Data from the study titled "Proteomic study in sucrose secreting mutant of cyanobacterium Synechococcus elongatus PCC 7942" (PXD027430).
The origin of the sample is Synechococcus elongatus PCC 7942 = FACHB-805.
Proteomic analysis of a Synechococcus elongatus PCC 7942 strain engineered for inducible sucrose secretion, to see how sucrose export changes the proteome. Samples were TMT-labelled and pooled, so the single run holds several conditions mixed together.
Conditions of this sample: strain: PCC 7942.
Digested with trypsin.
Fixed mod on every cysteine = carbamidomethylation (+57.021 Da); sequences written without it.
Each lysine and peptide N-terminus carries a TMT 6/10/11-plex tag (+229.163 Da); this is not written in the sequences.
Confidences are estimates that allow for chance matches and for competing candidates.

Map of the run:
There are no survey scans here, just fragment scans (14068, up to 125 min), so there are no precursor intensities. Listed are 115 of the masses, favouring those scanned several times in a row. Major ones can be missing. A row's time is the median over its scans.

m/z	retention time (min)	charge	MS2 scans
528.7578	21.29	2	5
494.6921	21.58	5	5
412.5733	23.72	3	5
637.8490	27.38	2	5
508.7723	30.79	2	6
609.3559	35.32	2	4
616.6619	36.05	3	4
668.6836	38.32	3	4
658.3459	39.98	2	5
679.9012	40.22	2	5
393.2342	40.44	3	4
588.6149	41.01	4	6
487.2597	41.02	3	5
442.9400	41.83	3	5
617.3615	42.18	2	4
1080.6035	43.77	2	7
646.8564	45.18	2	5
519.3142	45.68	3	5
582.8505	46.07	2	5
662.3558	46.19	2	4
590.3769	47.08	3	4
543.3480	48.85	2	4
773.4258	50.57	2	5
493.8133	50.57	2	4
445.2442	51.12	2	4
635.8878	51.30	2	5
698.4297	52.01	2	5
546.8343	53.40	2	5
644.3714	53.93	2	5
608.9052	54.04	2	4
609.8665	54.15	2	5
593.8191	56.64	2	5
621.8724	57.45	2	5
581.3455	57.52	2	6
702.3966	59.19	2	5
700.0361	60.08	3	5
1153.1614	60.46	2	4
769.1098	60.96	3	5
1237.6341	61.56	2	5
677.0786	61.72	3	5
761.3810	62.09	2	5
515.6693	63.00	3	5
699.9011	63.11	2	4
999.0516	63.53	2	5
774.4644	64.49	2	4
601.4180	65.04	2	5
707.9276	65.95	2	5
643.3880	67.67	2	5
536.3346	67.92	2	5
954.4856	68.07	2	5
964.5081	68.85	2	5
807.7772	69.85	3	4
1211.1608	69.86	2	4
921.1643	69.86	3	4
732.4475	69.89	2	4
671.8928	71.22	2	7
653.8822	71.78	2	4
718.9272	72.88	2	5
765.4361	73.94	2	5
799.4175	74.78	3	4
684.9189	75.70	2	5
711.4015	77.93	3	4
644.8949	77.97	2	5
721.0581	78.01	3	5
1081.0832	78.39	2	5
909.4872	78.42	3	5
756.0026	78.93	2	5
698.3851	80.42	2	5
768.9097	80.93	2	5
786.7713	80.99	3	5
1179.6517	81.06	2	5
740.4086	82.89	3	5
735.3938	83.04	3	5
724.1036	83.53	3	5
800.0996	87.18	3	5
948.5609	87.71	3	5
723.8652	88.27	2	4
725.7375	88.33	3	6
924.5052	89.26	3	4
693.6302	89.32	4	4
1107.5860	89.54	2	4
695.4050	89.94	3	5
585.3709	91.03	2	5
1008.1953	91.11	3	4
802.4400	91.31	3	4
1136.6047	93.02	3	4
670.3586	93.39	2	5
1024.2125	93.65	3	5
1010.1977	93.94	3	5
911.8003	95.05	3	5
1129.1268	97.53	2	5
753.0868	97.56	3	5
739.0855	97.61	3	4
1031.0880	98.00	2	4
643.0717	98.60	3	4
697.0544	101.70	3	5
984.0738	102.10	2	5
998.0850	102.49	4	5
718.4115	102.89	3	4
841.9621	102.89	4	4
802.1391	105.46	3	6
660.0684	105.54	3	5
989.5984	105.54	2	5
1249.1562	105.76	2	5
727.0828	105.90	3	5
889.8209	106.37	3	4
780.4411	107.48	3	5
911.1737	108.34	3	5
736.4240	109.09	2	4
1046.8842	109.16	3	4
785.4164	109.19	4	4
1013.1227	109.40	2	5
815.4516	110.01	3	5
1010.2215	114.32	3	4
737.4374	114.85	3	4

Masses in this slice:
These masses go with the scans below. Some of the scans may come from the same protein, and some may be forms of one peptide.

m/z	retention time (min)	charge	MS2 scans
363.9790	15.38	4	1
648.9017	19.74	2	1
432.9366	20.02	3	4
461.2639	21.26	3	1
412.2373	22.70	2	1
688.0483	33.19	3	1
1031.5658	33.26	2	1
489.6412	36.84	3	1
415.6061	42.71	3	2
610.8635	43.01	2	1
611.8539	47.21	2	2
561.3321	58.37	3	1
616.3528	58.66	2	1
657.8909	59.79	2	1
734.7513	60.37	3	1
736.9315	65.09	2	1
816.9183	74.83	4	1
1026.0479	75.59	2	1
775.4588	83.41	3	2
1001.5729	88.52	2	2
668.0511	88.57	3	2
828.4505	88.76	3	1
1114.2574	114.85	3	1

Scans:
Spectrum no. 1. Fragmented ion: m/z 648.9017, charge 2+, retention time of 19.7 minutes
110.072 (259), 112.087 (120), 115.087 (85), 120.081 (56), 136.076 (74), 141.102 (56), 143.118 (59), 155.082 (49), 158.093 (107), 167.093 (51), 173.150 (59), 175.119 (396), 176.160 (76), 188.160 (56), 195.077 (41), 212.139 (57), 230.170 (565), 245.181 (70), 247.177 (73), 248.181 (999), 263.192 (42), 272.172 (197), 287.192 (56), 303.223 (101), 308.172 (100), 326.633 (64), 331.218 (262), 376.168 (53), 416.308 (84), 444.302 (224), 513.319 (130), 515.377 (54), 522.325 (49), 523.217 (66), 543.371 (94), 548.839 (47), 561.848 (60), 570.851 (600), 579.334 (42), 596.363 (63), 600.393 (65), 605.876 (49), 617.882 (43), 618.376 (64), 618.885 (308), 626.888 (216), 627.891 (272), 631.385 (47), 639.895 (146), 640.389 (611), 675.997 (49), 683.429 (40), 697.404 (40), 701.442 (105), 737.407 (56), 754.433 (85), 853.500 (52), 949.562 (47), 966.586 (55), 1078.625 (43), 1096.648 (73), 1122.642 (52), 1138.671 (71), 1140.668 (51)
Call: TIVGTPARPR
Probability: 99%
Not ruled out: none close
Source protein: Large ribosomal subunit protein uL18 (rplR, Q31L22)
Peak identities:
m/z 175.12: y1 +R
m/z 272.17: y2 +P
m/z 596.36: y5 +PAR
m/z 697.40: y6 +T
m/z 754.43: y7 +G
m/z 853.50: y8 +V
m/z 966.59: y9 +I
m/z 331.22: b1 +T
m/z 444.30: b2 +I
m/z 543.37: b3 +V
m/z 600.39: b4 +G
m/z 701.44: b5 +T
m/z 513.32: b8^2+ +PAR
m/z 561.85: b9^2+ +P
m/z 158.09: y1-NH3
m/z 579.33: y5-NH3
m/z 737.41: y7-NH3
m/z 949.56: y9-NH3
m/z 683.43: b5-H2O
m/z 303.22: a1
m/z 416.31: a2
m/z 515.38: a3
m/z 639.90: parent-H2O^2+
m/z 640.39: parent-NH3^2+
m/z 112.09: imm. R-NH3
m/z 230.17: cleaved tag

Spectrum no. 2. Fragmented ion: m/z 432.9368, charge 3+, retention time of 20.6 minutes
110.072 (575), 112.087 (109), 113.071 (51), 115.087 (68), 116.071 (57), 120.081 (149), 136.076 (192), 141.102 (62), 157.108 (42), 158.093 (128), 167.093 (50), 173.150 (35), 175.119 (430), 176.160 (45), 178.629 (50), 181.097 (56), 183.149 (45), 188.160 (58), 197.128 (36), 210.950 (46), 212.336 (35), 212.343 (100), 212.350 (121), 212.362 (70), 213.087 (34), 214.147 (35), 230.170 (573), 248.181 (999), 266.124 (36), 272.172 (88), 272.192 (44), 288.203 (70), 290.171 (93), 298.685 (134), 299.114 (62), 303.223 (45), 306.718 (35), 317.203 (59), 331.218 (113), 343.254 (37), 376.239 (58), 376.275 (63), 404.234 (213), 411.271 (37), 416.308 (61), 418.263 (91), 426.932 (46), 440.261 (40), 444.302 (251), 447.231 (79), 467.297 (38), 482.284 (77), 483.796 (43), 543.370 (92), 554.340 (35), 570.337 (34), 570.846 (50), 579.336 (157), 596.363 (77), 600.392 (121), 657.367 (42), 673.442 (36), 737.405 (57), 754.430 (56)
The same neutral mass as scan 1, in a different charge state. The peaks in common include scan 1's b1, b2, b3, b4, y1, y2, y5 and y7.
Call: TIVGTPARPR
Probability: 99%
Not ruled out: none close
Source protein: Large ribosomal subunit protein uL18 (rplR, Q31L22)
Peak identities:
m/z 175.12: y1 +R
m/z 272.17: y2 +P
m/z 596.36: y5 +PAR
m/z 298.69: y5^2+
m/z 754.43: y7 +GT
m/z 483.80: y9^2+ +IV
m/z 331.22: b1 +T
m/z 444.30: b2 +I
m/z 543.37: b3 +V
m/z 600.39: b4 +G
m/z 157.11: y1-H2O
m/z 158.09: y1-NH3
m/z 482.28: y4-NH3
m/z 579.34: y5-NH3
m/z 290.17: y5-NH3^2+
m/z 737.41: y7-NH3
m/z 303.22: a1
m/z 416.31: a2
m/z 426.93: parent-H2O^3+
m/z 112.09: imm. R-NH3
m/z 230.17: cleaved tag

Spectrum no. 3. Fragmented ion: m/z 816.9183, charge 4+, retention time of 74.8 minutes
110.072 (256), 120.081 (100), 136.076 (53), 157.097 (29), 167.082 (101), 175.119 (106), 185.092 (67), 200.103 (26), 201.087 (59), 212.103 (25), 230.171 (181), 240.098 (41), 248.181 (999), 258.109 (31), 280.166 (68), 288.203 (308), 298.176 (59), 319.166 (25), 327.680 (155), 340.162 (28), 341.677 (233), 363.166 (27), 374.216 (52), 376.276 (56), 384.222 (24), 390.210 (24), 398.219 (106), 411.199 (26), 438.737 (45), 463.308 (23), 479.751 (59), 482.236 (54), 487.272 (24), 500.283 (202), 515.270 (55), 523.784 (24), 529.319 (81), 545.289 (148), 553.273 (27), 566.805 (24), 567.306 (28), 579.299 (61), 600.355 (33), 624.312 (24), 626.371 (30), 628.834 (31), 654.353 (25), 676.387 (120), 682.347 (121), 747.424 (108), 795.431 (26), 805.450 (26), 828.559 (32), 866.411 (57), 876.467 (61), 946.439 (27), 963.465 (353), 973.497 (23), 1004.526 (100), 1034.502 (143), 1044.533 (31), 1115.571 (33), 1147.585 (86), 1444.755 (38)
Call: SNNHIYAQVIDDAAGHTLAAASSLDPDLR
Probability: 90%
Not ruled out: none close
Source protein: Large ribosomal subunit protein uL18 (rplR, Q31L22)
Peak identities:
m/z 175.12: y1 +R
m/z 288.20: y2 +L
m/z 500.28: y4 +PD
m/z 973.50: y9
m/z 1044.53: y10 +A
m/z 1115.57: y11 +A
m/z 545.29: b3 +SNN
m/z 682.35: b4 +H
m/z 341.68: b4^2+
m/z 795.43: b5 +I
m/z 398.22: b5^2+
m/z 479.75: b6^2+ +Y
m/z 515.27: b7^2+ +A
m/z 579.30: b8^2+ +Q
m/z 628.83: b9^2+ +V
m/z 654.35: a4
m/z 200.10: internal AAG
m/z 258.11: internal DAA
m/z 363.17: internal YAQ
m/z 110.07: imm. H
m/z 136.08: imm. Y
m/z 230.17: cleaved tag

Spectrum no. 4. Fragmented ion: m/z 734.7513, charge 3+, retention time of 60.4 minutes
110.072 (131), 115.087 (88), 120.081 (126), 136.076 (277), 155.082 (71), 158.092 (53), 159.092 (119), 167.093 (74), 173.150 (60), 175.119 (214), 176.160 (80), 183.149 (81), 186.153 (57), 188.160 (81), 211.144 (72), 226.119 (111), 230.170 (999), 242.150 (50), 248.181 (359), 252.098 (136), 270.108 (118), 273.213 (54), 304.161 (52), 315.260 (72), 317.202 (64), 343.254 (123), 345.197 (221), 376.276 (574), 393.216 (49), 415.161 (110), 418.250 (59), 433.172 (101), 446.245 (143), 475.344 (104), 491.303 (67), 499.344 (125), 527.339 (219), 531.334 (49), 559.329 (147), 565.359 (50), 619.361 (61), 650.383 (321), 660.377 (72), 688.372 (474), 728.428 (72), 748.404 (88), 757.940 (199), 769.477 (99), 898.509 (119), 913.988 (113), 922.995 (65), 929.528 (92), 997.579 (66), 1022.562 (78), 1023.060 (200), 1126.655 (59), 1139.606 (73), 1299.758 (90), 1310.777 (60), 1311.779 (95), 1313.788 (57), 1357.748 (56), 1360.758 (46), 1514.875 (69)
Call: DTLEPLVTSLREQDK
Probability: 99%
Not ruled out: none close
Source protein: 4-hydroxy-3-methylbut-2-en-1-yl diphosphate synthase (ferredoxin) (ispG, Q31QC4)
Peak identities:
m/z 376.28: y1 +K
m/z 491.30: y2 +D
m/z 619.36: y3 +Q
m/z 748.40: y4 +E
m/z 1514.88: y11
m/z 757.94: y11^2+
m/z 929.53: y14^2+ +TLE
m/z 345.20: b1 +D
m/z 446.25: b2 +T
m/z 559.33: b3 +L
m/z 688.37: b4 +E
m/z 898.51: b6 +PL
m/z 997.58: b7 +V
m/z 913.99: b14^2+
m/z 317.20: a1
m/z 418.25: a2
m/z 531.33: a3
m/z 660.38: a4
m/z 230.17: cleaved tag

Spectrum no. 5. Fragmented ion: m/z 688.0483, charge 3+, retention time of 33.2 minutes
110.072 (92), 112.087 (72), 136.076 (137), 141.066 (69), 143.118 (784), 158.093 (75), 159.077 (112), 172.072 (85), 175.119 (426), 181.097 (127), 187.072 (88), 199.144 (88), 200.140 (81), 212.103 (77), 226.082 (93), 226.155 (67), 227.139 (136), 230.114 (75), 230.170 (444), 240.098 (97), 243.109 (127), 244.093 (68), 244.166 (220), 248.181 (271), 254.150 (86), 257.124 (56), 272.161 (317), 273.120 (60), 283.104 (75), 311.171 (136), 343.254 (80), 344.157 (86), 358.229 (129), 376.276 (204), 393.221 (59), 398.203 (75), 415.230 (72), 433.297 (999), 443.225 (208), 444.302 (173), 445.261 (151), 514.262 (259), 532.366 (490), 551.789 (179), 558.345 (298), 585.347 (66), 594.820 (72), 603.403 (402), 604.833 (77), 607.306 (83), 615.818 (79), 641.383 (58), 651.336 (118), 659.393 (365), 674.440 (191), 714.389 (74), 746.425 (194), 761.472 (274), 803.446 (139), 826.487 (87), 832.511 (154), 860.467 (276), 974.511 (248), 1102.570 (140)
Call: QSLTSGGNQQASAAVGK
Probability: 99%
Not ruled out: none close
Source protein: Large ribosomal subunit protein uL18 (rplR, Q31L22)
Peak identities:
m/z 376.28: y1 +K
m/z 433.30: y2 +G
m/z 532.37: y3 +V
m/z 603.40: y4 +A
m/z 674.44: y5 +A
m/z 761.47: y6 +S
m/z 832.51: y7 +A
m/z 358.23: b1 +Q
m/z 445.26: b2 +S
m/z 558.35: b3 +L
m/z 659.39: b4 +T
m/z 746.43: b5 +S
m/z 803.45: b6 +G
m/z 860.47: b7 +G
m/z 974.51: b8 +N
m/z 1102.57: b9 +Q
m/z 641.38: b4-H2O
m/z 141.07: internal AS-H2O
m/z 159.08: internal AS
m/z 172.07: internal GN
m/z 212.10: internal ASA-H2O
m/z 230.11: internal ASA
m/z 243.11: internal NQ
m/z 257.12: internal QQ
m/z 230.17: cleaved tag

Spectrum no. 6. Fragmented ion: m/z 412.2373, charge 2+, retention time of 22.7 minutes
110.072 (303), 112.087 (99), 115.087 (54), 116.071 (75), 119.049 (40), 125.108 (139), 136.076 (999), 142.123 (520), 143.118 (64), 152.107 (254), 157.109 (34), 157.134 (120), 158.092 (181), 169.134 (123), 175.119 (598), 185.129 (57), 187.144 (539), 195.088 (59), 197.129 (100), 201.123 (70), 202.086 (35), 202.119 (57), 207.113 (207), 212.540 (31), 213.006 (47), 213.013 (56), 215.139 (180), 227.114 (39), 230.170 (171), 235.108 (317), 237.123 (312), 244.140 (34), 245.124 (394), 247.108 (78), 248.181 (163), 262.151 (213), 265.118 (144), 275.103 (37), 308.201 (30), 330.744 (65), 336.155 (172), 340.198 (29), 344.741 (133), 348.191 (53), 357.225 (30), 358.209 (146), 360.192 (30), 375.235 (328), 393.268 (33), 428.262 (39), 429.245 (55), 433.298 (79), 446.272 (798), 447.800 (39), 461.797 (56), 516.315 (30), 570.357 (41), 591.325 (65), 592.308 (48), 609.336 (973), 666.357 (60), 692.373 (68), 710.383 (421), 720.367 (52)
Call: no peptide assigned

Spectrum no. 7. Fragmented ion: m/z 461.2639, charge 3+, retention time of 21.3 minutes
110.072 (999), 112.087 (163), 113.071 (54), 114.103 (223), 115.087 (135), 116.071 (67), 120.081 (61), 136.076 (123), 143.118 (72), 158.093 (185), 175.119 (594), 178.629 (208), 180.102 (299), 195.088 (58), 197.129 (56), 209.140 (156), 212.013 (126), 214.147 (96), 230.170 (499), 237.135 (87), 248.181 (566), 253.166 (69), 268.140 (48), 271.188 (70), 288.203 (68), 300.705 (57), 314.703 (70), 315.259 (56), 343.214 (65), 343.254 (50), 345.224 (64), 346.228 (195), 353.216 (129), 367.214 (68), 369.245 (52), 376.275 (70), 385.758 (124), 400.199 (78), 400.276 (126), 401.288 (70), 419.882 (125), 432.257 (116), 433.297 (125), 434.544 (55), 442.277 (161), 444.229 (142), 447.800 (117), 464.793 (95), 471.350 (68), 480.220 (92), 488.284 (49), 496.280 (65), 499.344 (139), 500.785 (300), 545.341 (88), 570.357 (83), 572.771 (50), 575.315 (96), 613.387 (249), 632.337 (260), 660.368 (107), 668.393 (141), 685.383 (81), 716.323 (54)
Call: IGVNHGSLAER
Probability: 99%
Not ruled out: none close
Source protein: 4-hydroxy-3-methylbut-2-en-1-yl diphosphate synthase (ferredoxin) (ispG, Q31QC4)
Peak identities:
m/z 175.12: y1 +R
m/z 488.28: y4 +LAE
m/z 575.32: y5 +S
m/z 632.34: y6 +G
m/z 343.25: b1 +I
m/z 400.28: b2 +G
m/z 499.34: b3 +V
m/z 613.39: b4 +N
m/z 158.09: y1-NH3
m/z 367.21: b5-NH3^2+
m/z 315.26: a1
m/z 471.35: a3
m/z 110.07: imm. H
m/z 112.09: imm. R-NH3
m/z 230.17: cleaved tag

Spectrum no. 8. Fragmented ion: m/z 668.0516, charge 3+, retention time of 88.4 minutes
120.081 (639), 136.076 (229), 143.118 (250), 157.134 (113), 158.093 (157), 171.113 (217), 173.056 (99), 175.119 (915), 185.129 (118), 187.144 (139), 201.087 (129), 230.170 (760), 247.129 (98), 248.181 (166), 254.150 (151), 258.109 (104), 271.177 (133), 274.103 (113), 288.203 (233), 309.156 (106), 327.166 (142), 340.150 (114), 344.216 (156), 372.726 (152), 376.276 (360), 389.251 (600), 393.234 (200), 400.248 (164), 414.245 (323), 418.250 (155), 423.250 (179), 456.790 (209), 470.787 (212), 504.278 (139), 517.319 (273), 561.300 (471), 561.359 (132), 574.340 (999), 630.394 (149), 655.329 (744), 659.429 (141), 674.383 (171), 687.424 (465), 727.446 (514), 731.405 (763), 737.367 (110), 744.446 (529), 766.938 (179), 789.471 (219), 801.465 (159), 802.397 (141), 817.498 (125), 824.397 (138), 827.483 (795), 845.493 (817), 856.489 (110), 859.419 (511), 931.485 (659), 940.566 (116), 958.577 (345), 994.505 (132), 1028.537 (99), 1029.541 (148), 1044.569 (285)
Call: STVGIGTLLAEGIGDTIR
Probability: 99%
Not ruled out: none close
Source protein: 4-hydroxy-3-methylbut-2-en-1-yl diphosphate synthase (ferredoxin) (ispG, Q31QC4)
Peak identities:
m/z 175.12: y1 +R
m/z 288.20: y2 +I
m/z 389.25: y3 +T
m/z 504.28: y4 +D
m/z 561.30: y5 +G
m/z 674.38: y6 +I
m/z 731.41: y7 +G
m/z 931.49: y9 +AE
m/z 1044.57: y10 +L
m/z 418.25: b2 +ST
m/z 517.32: b3 +V
m/z 574.34: b4 +G
m/z 687.42: b5 +I
m/z 744.45: b6 +G
m/z 845.49: b7 +T
m/z 958.58: b8 +L
m/z 158.09: y1-NH3
m/z 271.18: y2-NH3
m/z 827.48: b7-H2O
m/z 940.57: b8-H2O
m/z 659.43: a5
m/z 817.50: a7
m/z 143.12: internal GI-CO
m/z 157.13: internal LA-CO
m/z 171.11: internal GI
m/z 173.06: internal GD
m/z 185.13: internal LA
m/z 201.09: internal AE
m/z 258.11: internal AEG
m/z 274.10: internal GDT
m/z 230.17: cleaved tag

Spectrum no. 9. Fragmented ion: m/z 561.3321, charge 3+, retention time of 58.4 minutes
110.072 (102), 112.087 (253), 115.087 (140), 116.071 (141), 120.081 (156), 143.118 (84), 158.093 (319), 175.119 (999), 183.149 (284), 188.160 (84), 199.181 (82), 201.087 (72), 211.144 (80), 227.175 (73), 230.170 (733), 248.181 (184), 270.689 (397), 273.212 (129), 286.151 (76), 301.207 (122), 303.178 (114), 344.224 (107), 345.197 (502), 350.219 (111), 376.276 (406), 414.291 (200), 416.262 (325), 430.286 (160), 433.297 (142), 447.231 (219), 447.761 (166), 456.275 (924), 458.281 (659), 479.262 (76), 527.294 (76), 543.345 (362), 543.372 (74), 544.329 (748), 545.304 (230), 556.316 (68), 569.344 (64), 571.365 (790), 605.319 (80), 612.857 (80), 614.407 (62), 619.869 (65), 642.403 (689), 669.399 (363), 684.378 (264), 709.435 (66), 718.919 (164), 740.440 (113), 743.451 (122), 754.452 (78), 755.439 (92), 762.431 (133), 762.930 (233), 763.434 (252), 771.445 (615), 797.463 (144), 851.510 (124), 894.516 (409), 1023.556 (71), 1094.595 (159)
Call: DLLAEPIRELGAR
Probability: 99%
Not ruled out: none close
Source protein: 6-carboxy-5,6,7,8-tetrahydropterin synthase (SEF0045, Q8KPQ0)
Peak identities:
m/z 175.12: y1 +R
m/z 303.18: y3 +GA
m/z 416.26: y4 +L
m/z 545.30: y5 +E
m/z 456.28: y8^2+ +PIR
m/z 556.32: y10^2+ +AE
m/z 612.86: y11^2+ +L
m/z 669.40: y12^2+ +L
m/z 345.20: b1 +D
m/z 458.28: b2 +L
m/z 571.37: b3 +L
m/z 642.40: b4 +A
m/z 771.45: b5 +E
m/z 569.34: b8^2+ +PIR
m/z 718.92: b11^2+ +ELG
m/z 158.09: y1-NH3
m/z 286.15: y3-NH3
m/z 527.29: y5-H2O
m/z 684.38: y6-NH3
m/z 797.46: y7-NH3
m/z 894.52: y8-NH3
m/z 447.76: y8-NH3^2+
m/z 1023.56: y9-NH3
m/z 1094.60: y10-NH3
m/z 430.29: a2
m/z 543.37: a3
m/z 614.41: a4
m/z 743.45: a5
m/z 183.15: internal PI-CO
m/z 199.18: internal LL-CO
m/z 201.09: internal AE
m/z 211.14: internal PI
m/z 227.18: internal LL
m/z 112.09: imm. R-NH3
m/z 230.17: cleaved tag

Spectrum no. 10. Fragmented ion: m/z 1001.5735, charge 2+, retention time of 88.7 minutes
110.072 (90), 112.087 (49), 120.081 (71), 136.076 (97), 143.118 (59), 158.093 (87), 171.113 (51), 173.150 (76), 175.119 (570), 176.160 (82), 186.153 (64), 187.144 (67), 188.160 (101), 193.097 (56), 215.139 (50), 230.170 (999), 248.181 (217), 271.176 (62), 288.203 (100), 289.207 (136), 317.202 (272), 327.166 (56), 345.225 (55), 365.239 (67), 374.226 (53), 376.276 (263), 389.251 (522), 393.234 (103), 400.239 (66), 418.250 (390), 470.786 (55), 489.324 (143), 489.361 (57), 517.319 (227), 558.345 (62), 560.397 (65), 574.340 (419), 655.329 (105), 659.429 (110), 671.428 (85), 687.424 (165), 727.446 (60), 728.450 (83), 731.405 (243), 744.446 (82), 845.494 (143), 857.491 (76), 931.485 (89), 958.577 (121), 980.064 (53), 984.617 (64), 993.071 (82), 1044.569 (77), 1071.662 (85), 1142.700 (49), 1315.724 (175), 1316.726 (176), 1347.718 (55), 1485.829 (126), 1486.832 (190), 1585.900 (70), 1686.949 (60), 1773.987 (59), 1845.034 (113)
The same neutral mass as scan 8, at another charge and at about the same time. Recurring here: scan 8's b7, b8, y1, y2, y3, y7, y9 and y10.
Call: STVGIGTLLAEGIGDTIR
Probability: 99%
Not ruled out: none close
Source protein: 4-hydroxy-3-methylbut-2-en-1-yl diphosphate synthase (ferredoxin) (ispG, Q31QC4)
Peak identities:
m/z 175.12: y1 +R
m/z 288.20: y2 +I
m/z 389.25: y3 +T
m/z 731.41: y7
m/z 931.49: y9 +AE
m/z 1044.57: y10 +L
m/z 1315.72: y13 +GTL
m/z 1485.83: y15 +GI
m/z 317.20: b1 +S
m/z 418.25: b2 +T
m/z 517.32: b3 +V
m/z 574.34: b4 +G
m/z 687.42: b5 +I
m/z 744.45: b6 +G
m/z 845.49: b7 +T
m/z 958.58: b8 +L
m/z 1071.66: b9 +L
m/z 1142.70: b10 +A
m/z 158.09: y1-NH3
m/z 271.18: y2-NH3
m/z 400.24: b2-H2O
m/z 289.21: a1
m/z 489.32: a3
m/z 659.43: a5
m/z 143.12: internal GI-CO
m/z 171.11: internal GI
m/z 187.14: internal TL-CO
m/z 215.14: internal TL
m/z 112.09: imm. R-NH3
m/z 230.17: cleaved tag
m/z 1316.73: y13 iso1
m/z 1486.83: y15 iso1

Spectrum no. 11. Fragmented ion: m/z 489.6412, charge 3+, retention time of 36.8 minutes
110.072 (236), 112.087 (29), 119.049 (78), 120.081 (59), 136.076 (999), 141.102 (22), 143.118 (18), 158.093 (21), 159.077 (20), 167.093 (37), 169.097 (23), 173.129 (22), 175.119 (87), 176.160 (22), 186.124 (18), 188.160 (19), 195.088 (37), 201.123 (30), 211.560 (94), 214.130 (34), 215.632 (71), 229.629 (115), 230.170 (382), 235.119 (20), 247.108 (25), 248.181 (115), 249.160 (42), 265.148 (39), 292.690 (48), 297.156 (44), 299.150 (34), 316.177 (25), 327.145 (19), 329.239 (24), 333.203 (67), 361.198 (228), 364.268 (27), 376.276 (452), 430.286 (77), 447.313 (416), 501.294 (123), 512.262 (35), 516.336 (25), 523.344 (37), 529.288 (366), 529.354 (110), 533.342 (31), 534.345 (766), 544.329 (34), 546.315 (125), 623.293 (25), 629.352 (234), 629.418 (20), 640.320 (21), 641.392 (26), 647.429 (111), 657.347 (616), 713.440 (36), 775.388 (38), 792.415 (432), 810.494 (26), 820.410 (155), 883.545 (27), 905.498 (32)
Call: VTVPSLGHAK
Probability: 99%
Not ruled out: none close
Source protein: 4-hydroxy-3-methylbut-2-en-1-yl diphosphate synthase (ferredoxin) (ispG, Q31QC4)
Peak identities:
m/z 376.28: y1 +K
m/z 447.31: y2 +A
m/z 292.69: y3^2+ +H
m/z 641.39: y4 +G
m/z 329.24: b1 +V
m/z 430.29: b2 +T
m/z 529.35: b3 +V
m/z 713.44: b5 +PS
m/z 883.55: b7 +LG
m/z 110.07: imm. H
m/z 230.17: cleaved tag

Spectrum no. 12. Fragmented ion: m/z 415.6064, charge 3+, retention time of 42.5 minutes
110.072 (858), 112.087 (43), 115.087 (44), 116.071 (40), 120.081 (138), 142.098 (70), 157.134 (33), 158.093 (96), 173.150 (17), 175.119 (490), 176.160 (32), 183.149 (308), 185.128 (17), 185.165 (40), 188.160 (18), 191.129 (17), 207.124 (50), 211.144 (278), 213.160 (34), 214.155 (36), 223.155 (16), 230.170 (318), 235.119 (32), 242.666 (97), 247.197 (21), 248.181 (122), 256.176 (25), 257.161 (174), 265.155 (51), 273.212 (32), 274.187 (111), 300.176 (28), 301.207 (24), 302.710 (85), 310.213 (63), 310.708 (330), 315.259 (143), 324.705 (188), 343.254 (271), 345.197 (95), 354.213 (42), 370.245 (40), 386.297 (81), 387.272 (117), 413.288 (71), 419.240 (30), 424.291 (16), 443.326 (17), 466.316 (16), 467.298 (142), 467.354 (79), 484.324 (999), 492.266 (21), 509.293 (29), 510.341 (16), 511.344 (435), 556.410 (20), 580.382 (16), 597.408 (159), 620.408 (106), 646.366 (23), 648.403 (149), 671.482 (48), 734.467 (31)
Call: LAPHLPIVR
Probability: 99%
Not ruled out: none close
Source protein: 6-carboxy-5,6,7,8-tetrahydropterin synthase (SEF0045, Q8KPQ0)
Peak identities:
m/z 175.12: y1 +R
m/z 274.19: y2 +V
m/z 387.27: y3 +I
m/z 484.32: y4 +P
m/z 242.67: y4^2+
m/z 597.41: y5 +L
m/z 734.47: y6 +H
m/z 343.25: b1 +L
m/z 511.34: b3 +AP
m/z 648.40: b4 +H
m/z 324.71: b4^2+
m/z 158.09: y1-NH3
m/z 256.18: y2-H2O
m/z 257.16: y2-NH3
m/z 370.25: y3-NH3
m/z 466.32: y4-H2O
m/z 467.30: y4-NH3
m/z 580.38: y5-NH3
m/z 315.26: a1
m/z 386.30: a2
m/z 620.41: a4
m/z 183.15: internal LP-CO
m/z 185.17: internal IV-CO
m/z 207.12: internal PH-CO
m/z 211.14: internal LP
m/z 213.16: internal IV
m/z 235.12: internal PH
m/z 310.21: internal PIV
m/z 419.24: internal APHL
m/z 110.07: imm. H
m/z 112.09: imm. R-NH3
m/z 230.17: cleaved tag

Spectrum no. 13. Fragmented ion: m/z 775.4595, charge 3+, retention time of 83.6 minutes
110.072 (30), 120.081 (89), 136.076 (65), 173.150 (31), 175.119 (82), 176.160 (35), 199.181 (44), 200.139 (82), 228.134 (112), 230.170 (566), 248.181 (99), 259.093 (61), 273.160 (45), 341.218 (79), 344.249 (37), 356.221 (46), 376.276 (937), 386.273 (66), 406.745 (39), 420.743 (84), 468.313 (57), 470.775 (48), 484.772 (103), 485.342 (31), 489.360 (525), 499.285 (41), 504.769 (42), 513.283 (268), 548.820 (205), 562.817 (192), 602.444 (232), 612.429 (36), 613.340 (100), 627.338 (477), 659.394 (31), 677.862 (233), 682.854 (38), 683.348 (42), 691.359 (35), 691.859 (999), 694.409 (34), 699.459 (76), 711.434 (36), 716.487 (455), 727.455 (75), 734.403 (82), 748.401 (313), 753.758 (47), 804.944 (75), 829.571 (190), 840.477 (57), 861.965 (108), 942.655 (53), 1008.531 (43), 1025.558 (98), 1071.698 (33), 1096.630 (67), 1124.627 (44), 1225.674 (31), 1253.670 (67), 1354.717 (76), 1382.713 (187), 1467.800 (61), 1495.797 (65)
Call: RVPEEQGVEELINLIK
Probability: 99%
Not ruled out: none close
Source protein: 4-hydroxy-3-methylbut-2-en-1-yl diphosphate synthase (ferredoxin) (ispG, Q31QC4)
Peak identities:
m/z 376.28: y1 +K
m/z 489.36: y2 +I
m/z 602.44: y3 +L
m/z 716.49: y4 +N
m/z 829.57: y5 +I
m/z 942.66: y6 +L
m/z 1071.70: y7 +E
m/z 386.27: b1 +R
m/z 485.34: b2 +V
m/z 711.43: b4 +PE
m/z 356.22: b4^2+
m/z 840.48: b5 +E
m/z 420.74: b5^2+
m/z 484.77: b6^2+ +Q
m/z 1025.56: b7 +G
m/z 513.28: b7^2+
m/z 1124.63: b8 +V
m/z 562.82: b8^2+
m/z 1253.67: b9 +E
m/z 627.34: b9^2+
m/z 1382.71: b10 +E
m/z 691.86: b10^2+
m/z 1495.80: b11 +L
m/z 748.40: b11^2+
m/z 804.94: b12^2+ +I
m/z 861.97: b13^2+ +N
m/z 699.46: y4-NH3
m/z 468.31: b2-NH3
m/z 694.41: b4-NH3
m/z 1008.53: b7-NH3
m/z 504.77: b7-NH3^2+
m/z 682.85: b10-H2O^2+
m/z 683.35: b10-NH3^2+
m/z 1096.63: a8
m/z 1225.67: a9
m/z 1354.72: a10
m/z 1467.80: a11
m/z 200.14: internal IN-CO
m/z 228.13: internal IN
m/z 259.09: internal EE
m/z 341.22: internal LIN
m/z 230.17: cleaved tag

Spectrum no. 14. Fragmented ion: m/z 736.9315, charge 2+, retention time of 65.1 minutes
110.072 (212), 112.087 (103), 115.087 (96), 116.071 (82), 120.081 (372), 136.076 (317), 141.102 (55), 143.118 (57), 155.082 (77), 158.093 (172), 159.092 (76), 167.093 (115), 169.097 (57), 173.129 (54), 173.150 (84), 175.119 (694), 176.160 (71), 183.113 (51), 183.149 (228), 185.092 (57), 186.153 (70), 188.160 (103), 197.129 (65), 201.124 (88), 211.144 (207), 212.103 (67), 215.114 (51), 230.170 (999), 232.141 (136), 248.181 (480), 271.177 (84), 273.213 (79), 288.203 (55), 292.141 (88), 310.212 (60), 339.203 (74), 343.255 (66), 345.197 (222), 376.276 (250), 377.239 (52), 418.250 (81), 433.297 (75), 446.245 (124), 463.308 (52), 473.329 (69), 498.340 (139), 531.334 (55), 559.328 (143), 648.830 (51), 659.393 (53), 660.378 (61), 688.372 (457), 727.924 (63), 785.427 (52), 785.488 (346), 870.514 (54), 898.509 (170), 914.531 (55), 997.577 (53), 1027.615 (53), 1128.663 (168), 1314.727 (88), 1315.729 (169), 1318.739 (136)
Against scan 4, this peptide measures about 729.38 Da lighter. Shared peaks include scan 4's b1, b2, b3, b4, b6 and b7. Shifted by that mass: scan 4's y11 to 785.49 (y7 here).
Call: DTLEPLVTSLR
Probability: 99%
Not ruled out: none close
Source protein: 4-hydroxy-3-methylbut-2-en-1-yl diphosphate synthase (ferredoxin) (ispG, Q31QC4)
Peak identities:
m/z 175.12: y1 +R
m/z 288.20: y2 +L
m/z 785.49: y7
m/z 914.53: y8 +E
m/z 1027.62: y9 +L
m/z 1128.66: y10 +T
m/z 345.20: b1 +D
m/z 446.25: b2 +T
m/z 559.33: b3 +L
m/z 688.37: b4 +E
m/z 785.43: b5 +P
m/z 898.51: b6 +L
m/z 997.58: b7 +V
m/z 158.09: y1-NH3
m/z 271.18: y2-NH3
m/z 418.25: a2
m/z 531.33: a3
m/z 660.38: a4
m/z 870.51: a6
m/z 727.92: parent-H2O^2+
m/z 310.21: internal PLV
m/z 112.09: imm. R-NH3
m/z 230.17: cleaved tag

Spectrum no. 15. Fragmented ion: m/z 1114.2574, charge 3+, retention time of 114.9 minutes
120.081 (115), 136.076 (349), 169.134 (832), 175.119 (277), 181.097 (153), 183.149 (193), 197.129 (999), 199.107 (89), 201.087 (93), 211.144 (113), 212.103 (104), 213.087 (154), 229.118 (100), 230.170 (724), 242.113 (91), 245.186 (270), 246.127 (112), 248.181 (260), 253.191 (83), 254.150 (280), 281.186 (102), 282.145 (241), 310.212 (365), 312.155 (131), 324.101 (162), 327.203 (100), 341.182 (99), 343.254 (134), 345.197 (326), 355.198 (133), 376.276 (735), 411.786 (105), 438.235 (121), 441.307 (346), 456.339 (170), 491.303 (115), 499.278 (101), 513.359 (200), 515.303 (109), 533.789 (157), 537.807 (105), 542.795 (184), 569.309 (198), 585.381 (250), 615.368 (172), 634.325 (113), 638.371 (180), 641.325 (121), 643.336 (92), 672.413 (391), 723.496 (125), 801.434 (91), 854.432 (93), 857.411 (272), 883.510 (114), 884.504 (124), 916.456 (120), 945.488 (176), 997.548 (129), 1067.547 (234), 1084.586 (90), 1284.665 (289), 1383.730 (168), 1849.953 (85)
Call: LIESPNNSAEVYCLQPSGLTNAAAAVPVLL
Probability: 90%
Not ruled out: none close
Source protein: 6-carboxy-5,6,7,8-tetrahydropterin synthase (SEF0045, Q8KPQ0)
Peak identities:
m/z 245.19: y2 +LL
m/z 441.31: y4 +PV
m/z 343.25: b1 +L
m/z 456.34: b2 +I
m/z 585.38: b3 +E
m/z 672.41: b4 +S
m/z 883.51: b6 +PN
m/z 997.55: b7 +N
m/z 1084.59: b8 +S
m/z 1284.67: b10 +AE
m/z 1383.73: b11 +V
m/z 242.11: internal PSG
m/z 310.21: internal PVL
m/z 355.20: internal PSGL
m/z 136.08: imm. Y
m/z 230.17: cleaved tag

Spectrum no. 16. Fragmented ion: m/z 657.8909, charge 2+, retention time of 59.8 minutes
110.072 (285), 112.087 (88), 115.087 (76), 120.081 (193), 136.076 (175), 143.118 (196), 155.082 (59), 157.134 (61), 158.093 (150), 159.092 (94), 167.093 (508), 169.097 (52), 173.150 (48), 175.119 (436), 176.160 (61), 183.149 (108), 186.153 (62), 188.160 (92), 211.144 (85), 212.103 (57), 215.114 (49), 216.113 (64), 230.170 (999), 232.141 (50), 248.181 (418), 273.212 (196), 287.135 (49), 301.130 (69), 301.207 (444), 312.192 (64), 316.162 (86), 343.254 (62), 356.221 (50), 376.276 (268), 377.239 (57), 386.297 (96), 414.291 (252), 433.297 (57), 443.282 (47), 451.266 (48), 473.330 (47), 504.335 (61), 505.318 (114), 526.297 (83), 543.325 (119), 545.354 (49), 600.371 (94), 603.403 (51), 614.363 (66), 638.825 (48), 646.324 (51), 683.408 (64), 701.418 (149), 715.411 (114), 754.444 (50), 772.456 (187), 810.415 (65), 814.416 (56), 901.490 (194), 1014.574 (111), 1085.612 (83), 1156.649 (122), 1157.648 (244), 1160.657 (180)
Call: AIWTAPLTGR
Probability: 99%
Not ruled out: none close
Source protein: Uncharacterized protein (Synpcc7942_1875, Q31M14)
Peak identities:
m/z 175.12: y1 +R
m/z 232.14: y2 +G
m/z 543.33: y5 +PLT
m/z 614.36: y6 +A
m/z 715.41: y7 +T
m/z 901.49: y8 +W
m/z 1014.57: y9 +I
m/z 301.21: b1 +A
m/z 414.29: b2 +I
m/z 600.37: b3 +W
m/z 701.42: b4 +T
m/z 772.46: b5 +A
m/z 158.09: y1-NH3
m/z 215.11: y2-NH3
m/z 316.16: y3-NH3
m/z 526.30: y5-NH3
m/z 683.41: b4-H2O
m/z 754.44: b5-H2O
m/z 273.21: a1
m/z 386.30: a2
m/z 312.19: internal PLT
m/z 112.09: imm. R-NH3
m/z 159.09: imm. W
m/z 230.17: cleaved tag

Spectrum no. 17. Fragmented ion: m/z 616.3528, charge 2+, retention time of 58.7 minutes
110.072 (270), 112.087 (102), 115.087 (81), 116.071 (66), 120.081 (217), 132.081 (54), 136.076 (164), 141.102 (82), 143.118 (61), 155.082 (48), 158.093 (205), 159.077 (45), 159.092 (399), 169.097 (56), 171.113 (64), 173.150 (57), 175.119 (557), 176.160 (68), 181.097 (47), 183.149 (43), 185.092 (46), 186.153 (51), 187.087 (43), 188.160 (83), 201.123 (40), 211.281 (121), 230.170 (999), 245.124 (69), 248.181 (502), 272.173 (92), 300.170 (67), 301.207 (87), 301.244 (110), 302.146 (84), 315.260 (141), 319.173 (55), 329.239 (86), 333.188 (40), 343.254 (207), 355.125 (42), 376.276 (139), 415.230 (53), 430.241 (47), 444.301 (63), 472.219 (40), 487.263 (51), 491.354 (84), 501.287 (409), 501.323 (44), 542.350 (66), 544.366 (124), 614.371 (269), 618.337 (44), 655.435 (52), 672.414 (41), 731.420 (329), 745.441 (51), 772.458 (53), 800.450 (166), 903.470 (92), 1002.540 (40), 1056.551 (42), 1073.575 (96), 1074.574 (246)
Call: VGDIWIGSR
Probability: 99%
Not ruled out: none close
Source protein: 4-hydroxy-3-methylbut-2-en-1-yl diphosphate synthase (ferredoxin) (ispG, Q31QC4)
Peak identities:
m/z 175.12: y1 +R
m/z 319.17: y3 +GS
m/z 618.34: y5 +WI
m/z 731.42: y6 +I
m/z 903.47: y8 +GD
m/z 329.24: b1 +V
m/z 501.29: b3 +GD
m/z 614.37: b4 +I
m/z 800.45: b5 +W
m/z 158.09: y1-NH3
m/z 245.12: y2-NH3
m/z 302.15: y3-NH3
m/z 415.23: y4-NH3
m/z 301.24: a1
m/z 772.46: a5
m/z 472.22: internal GDIW
m/z 112.09: imm. R-NH3
m/z 159.09: imm. W
m/z 230.17: cleaved tag

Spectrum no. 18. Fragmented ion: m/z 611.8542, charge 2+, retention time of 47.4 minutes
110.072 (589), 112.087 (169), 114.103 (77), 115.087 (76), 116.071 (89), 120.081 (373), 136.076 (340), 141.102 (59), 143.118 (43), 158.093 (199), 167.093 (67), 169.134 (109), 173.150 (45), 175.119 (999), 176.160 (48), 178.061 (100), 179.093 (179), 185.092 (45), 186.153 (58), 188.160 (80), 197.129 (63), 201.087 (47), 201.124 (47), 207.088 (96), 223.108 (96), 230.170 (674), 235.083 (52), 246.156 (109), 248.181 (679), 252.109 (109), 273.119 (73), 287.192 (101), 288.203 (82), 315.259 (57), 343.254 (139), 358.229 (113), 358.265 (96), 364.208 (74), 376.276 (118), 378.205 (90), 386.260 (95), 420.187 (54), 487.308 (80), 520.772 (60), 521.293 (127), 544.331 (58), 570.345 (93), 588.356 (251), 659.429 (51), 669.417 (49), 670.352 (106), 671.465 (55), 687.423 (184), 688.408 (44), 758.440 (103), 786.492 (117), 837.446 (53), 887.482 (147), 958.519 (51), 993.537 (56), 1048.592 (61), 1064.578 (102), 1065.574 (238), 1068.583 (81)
Call: GVTTVVFDR
Probability: 99%
Not ruled out: none close
Source protein: Large ribosomal subunit protein uL18 (rplR, Q31L22)
Peak identities:
m/z 175.12: y1 +R
m/z 837.45: y7
m/z 287.19: b1 +G
m/z 386.26: b2 +V
m/z 487.31: b3 +T
m/z 588.36: b4 +T
m/z 687.42: b5 +V
m/z 786.49: b6 +V
m/z 1048.59: b8 +FD
m/z 158.09: y1-NH3
m/z 273.12: y2-NH3
m/z 420.19: y3-NH3
m/z 570.35: b4-H2O
m/z 669.42: b5-H2O
m/z 358.27: a2
m/z 659.43: a5
m/z 112.09: imm. R-NH3
m/z 120.08: imm. F
m/z 230.17: cleaved tag

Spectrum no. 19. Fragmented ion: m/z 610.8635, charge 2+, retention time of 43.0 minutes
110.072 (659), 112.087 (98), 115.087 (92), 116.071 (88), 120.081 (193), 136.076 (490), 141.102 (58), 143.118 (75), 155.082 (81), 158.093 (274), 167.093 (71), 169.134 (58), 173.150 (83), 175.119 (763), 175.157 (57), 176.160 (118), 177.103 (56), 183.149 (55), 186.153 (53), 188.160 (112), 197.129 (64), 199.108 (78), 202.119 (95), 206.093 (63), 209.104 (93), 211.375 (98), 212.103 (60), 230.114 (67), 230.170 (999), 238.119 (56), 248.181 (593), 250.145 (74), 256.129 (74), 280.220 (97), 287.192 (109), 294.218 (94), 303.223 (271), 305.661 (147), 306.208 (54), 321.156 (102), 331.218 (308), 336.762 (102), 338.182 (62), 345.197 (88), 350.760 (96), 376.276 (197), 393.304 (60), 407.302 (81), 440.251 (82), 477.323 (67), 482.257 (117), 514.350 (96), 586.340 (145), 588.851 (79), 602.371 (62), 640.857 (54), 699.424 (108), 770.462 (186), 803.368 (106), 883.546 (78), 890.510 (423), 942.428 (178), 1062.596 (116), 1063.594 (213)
Call: TPGTIALYR
Probability: 99%
Not ruled out: none close
Source protein: 4-hydroxy-3-methylbut-2-en-1-yl diphosphate synthase (ferredoxin) (ispG, Q31QC4)
Peak identities:
m/z 175.12: y1 +R
m/z 338.18: y2 +Y
m/z 890.51: y8
m/z 331.22: b1 +T
m/z 586.34: b4 +PGT
m/z 699.42: b5 +I
m/z 770.46: b6 +A
m/z 883.55: b7 +L
m/z 158.09: y1-NH3
m/z 321.16: y2-NH3
m/z 303.22: a1
m/z 238.12: internal PGT-H2O
m/z 256.13: internal PGT
m/z 440.25: internal PGTIA
m/z 112.09: imm. R-NH3
m/z 136.08: imm. Y
m/z 230.17: cleaved tag

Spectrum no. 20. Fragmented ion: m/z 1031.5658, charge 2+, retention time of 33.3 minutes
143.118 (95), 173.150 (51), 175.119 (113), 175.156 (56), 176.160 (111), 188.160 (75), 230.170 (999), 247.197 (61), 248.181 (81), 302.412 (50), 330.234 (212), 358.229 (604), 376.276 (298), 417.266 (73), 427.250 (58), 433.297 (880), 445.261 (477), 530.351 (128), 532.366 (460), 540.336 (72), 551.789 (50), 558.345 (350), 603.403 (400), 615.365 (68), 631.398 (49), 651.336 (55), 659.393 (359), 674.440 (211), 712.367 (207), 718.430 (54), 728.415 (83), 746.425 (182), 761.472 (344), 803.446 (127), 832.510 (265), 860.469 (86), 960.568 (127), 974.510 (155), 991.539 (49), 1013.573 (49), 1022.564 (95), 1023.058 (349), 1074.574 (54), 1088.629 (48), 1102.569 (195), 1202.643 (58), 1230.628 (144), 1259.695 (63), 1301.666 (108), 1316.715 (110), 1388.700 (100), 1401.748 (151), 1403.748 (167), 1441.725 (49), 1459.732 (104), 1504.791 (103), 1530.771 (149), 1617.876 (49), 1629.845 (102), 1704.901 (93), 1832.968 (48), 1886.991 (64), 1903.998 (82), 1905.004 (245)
The same neutral mass as scan 5, in a different charge state and at about the same time. The peaks in common include that scan's b9, y1, y2, y3, y4, y5, y6 and y7.
Call: QSLTSGGNQQASAAVGK
Probability: 99%
Not ruled out: none close
Source protein: Large ribosomal subunit protein uL18 (rplR, Q31L22)
Peak identities:
m/z 376.28: y1 +K
m/z 433.30: y2 +G
m/z 532.37: y3 +V
m/z 603.40: y4 +A
m/z 674.44: y5 +A
m/z 761.47: y6 +S
m/z 832.51: y7 +A
m/z 960.57: y8 +Q
m/z 1088.63: y9 +Q
m/z 1259.70: y11 +GN
m/z 1316.72: y12 +G
m/z 1403.75: y13 +S
m/z 1504.79: y14 +T
m/z 1617.88: y15 +L
m/z 1704.90: y16 +S
m/z 358.23: b1 +Q
m/z 445.26: b2 +S
m/z 558.35: b3 +L
m/z 659.39: b4 +T
m/z 746.43: b5 +S
m/z 803.45: b6 +G
m/z 860.47: b7 +G
m/z 974.51: b8 +N
m/z 1102.57: b9 +Q
m/z 1230.63: b10 +Q
m/z 1301.67: b11 +A
m/z 1388.70: b12 +S
m/z 1459.73: b13 +A
m/z 1530.77: b14 +A
m/z 1629.85: b15 +V
m/z 427.25: b2-H2O
m/z 540.34: b3-H2O
m/z 728.42: b5-H2O
m/z 1441.73: b13-H2O
m/z 330.23: a1
m/z 417.27: a2
m/z 530.35: a3
m/z 631.40: a4
m/z 718.43: a5
m/z 1074.57: a9
m/z 1022.56: parent-H2O^2+
m/z 1023.06: parent-NH3^2+
m/z 230.17: cleaved tag

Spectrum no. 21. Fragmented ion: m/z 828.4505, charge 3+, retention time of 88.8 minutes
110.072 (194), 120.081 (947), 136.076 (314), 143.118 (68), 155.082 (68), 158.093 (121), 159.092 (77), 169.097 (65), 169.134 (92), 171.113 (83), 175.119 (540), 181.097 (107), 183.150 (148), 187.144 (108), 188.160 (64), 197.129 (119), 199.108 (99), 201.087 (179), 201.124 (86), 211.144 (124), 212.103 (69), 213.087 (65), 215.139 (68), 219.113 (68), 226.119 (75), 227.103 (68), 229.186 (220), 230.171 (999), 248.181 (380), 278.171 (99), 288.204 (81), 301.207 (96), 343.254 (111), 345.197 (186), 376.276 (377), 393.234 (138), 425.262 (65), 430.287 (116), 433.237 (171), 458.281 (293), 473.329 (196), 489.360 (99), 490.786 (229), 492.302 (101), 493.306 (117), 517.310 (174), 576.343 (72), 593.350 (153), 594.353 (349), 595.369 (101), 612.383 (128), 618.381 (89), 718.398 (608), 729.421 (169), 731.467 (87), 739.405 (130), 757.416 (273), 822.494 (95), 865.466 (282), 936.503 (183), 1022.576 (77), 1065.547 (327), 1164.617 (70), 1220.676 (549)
Call: DIPYFAEVVPTAENIAVHIR
Probability: 90%
Not ruled out: none close
Source protein: 6-carboxy-5,6,7,8-tetrahydropterin synthase (SEF0045, Q8KPQ0)
Peak identities:
m/z 175.12: y1 +R
m/z 288.20: y2 +I
m/z 425.26: y3 +H
m/z 595.37: y5 +AV
m/z 822.49: y7 +NI
m/z 1022.58: y9 +AE
m/z 1220.68: y11 +PT
m/z 345.20: b1 +D
m/z 458.28: b2 +I
m/z 718.40: b4 +PY
m/z 865.47: b5 +F
m/z 936.50: b6 +A
m/z 1065.55: b7 +E
m/z 1164.62: b8 +V
m/z 158.09: y1-NH3
m/z 430.29: a2
m/z 143.12: internal AV-CO
m/z 169.13: internal VP-CO
m/z 171.11: internal AV
m/z 181.10: internal PT-H2O
m/z 183.15: internal IP-CO
m/z 197.13: internal VP
m/z 199.11: internal PT
m/z 201.09: internal AE
m/z 211.14: internal IP
m/z 219.11: internal FA
m/z 110.07: imm. H
m/z 120.08: imm. F
m/z 136.08: imm. Y
m/z 230.17: cleaved tag

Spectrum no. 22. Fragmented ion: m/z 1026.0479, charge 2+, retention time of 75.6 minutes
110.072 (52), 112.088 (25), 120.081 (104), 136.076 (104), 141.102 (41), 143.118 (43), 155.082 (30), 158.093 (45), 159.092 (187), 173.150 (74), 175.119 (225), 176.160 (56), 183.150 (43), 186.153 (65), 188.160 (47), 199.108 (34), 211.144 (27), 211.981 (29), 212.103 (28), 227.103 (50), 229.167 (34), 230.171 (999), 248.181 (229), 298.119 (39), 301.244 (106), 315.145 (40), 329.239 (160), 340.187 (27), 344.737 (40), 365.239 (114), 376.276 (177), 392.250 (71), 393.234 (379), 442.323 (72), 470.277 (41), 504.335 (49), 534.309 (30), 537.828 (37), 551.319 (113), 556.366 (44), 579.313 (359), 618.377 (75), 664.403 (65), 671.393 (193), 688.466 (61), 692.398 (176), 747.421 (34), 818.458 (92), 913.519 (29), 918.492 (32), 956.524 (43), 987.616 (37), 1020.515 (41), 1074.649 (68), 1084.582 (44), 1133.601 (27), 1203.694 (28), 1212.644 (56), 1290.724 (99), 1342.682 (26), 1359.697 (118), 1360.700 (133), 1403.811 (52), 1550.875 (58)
Call: YWLPELSDAENQK
Probability: 99%
Not ruled out: none close
Source protein: 6-carboxy-5,6,7,8-tetrahydropterin synthase (SEF0045, Q8KPQ0)
Peak identities:
m/z 376.28: y1 +K
m/z 504.34: y2 +Q
m/z 618.38: y3 +N
m/z 747.42: y4 +E
m/z 818.46: y5 +A
m/z 1020.52: y7 +SD
m/z 1133.60: y8 +L
m/z 1359.70: y10 +PE
m/z 393.23: b1 +Y
m/z 579.31: b2 +W
m/z 692.40: b3 +L
m/z 918.49: b5 +PE
m/z 365.24: a1
m/z 551.32: a2
m/z 664.40: a3
m/z 340.19: internal LPE
m/z 136.08: imm. Y
m/z 159.09: imm. W
m/z 230.17: cleaved tag
m/z 1360.70: y10 iso1

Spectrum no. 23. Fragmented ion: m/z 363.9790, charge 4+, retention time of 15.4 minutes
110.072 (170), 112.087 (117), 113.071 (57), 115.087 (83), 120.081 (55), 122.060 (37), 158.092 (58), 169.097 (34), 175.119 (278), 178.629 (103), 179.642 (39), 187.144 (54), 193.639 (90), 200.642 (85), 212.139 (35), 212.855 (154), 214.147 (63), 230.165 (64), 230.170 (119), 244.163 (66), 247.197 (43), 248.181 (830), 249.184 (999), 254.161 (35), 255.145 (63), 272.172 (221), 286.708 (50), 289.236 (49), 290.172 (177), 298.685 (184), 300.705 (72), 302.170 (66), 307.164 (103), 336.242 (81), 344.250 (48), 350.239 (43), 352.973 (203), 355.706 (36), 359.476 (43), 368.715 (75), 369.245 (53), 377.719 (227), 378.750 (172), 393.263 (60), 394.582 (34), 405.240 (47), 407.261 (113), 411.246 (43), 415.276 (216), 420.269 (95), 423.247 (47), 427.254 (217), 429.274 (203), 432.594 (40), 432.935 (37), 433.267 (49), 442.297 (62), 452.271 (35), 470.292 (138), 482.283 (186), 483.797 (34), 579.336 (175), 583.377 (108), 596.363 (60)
Against scan 1, the neutral mass is about 156.10 Da heavier. Recurring here: that scan's y1, y2 and y5.
Call: RTIVGTPARPR
Probability: 99%
Not ruled out: none close
Source protein: Large ribosomal subunit protein uL18 (rplR, Q31L22)
Peak identities:
m/z 175.12: y1 +R
m/z 272.17: y2 +P
m/z 596.36: y5 +PAR
m/z 298.69: y5^2+
m/z 377.72: y7^2+ +GT
m/z 427.25: y8^2+ +V
m/z 483.80: y9^2+ +I
m/z 193.64: b1^2+ +R
m/z 244.16: b2^2+ +T
m/z 300.71: b3^2+ +I
m/z 350.24: b4^2+ +V
m/z 378.75: b5^2+ +G
m/z 429.27: b6^2+ +T
m/z 394.58: b9^3+ +PAR
m/z 158.09: y1-NH3
m/z 254.16: y2-H2O
m/z 255.15: y2-NH3
m/z 411.25: y3-NH3
m/z 482.28: y4-NH3
m/z 579.34: y5-NH3
m/z 290.17: y5-NH3^2+
m/z 368.72: y7-H2O^2+
m/z 470.29: b2-NH3
m/z 583.38: b3-NH3
m/z 420.27: b6-H2O^2+
m/z 359.48: parent-H2O^4+
m/z 169.10: internal PA
m/z 112.09: imm. R-NH3
m/z 230.17: cleaved tag

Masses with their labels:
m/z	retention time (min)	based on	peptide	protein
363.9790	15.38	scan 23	RTIVGTPARPR	rplR
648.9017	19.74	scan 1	TIVGTPARPR	rplR
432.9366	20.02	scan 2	TIVGTPARPR	rplR
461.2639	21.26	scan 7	IGVNHGSLAER	ispG
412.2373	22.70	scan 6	unknown	-
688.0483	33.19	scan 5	QSLTSGGNQQASAAVGK	rplR
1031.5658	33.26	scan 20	QSLTSGGNQQASAAVGK	rplR
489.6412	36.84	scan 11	VTVPSLGHAK	ispG
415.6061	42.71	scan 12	LAPHLPIVR	6-carboxy-5,6,7,8-tetrahydropterin synthase (Q8KPQ0)
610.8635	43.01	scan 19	TPGTIALYR	ispG
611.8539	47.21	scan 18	GVTTVVFDR	rplR
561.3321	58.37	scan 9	DLLAEPIRELGAR	6-carboxy-5,6,7,8-tetrahydropterin synthase (Q8KPQ0)
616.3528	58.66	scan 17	VGDIWIGSR	ispG
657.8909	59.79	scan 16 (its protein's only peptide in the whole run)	AIWTAPLTGR	Uncharacterized protein (Q31M14) (rests on one peptide)
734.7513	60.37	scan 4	DTLEPLVTSLREQDK	ispG
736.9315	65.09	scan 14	DTLEPLVTSLR	ispG
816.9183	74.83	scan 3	SNNHIYAQVIDDAAGHTLAAASSLDPDLR	rplR
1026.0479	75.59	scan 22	YWLPELSDAENQK	6-carboxy-5,6,7,8-tetrahydropterin synthase (Q8KPQ0)
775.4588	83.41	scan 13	RVPEEQGVEELINLIK	ispG
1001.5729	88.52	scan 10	STVGIGTLLAEGIGDTIR	ispG
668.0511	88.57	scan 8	STVGIGTLLAEGIGDTIR	ispG
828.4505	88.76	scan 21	DIPYFAEVVPTAENIAVHIR	6-carboxy-5,6,7,8-tetrahydropterin synthase (Q8KPQ0)
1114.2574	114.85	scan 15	LIESPNNSAEVYCLQPSGLTNAAAAVPVLL	6-carboxy-5,6,7,8-tetrahydropterin synthase (Q8KPQ0)

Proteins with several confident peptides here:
- Scans 1, 2, 3, 5, 18, 20 and 23: 5 peptides of Large ribosomal subunit protein uL18 (rplR, Q31L22). These scans cover residues 18-28, 34-79 and 89-97 of its 120 residues.
- Scans 4, 7, 8, 10, 11, 13, 14, 17 and 19: 8 peptides of 4-hydroxy-3-methylbut-2-en-1-yl diphosphate synthase (ferredoxin) (ispG, Q31QC4). These scans cover residues 28-36, 72-81, 154-168, 172-182, 262-279, 365-373 and 380-395 of its 407 residues.
- Scans 9, 12, 15, 21 and 22: 5 peptides of 6-carboxy-5,6,7,8-tetrahydropterin synthase (SEF0045, Q8KPQ0). These scans cover residues 30-42, 121-129, 233-265 and 271-300 of its 300 residues.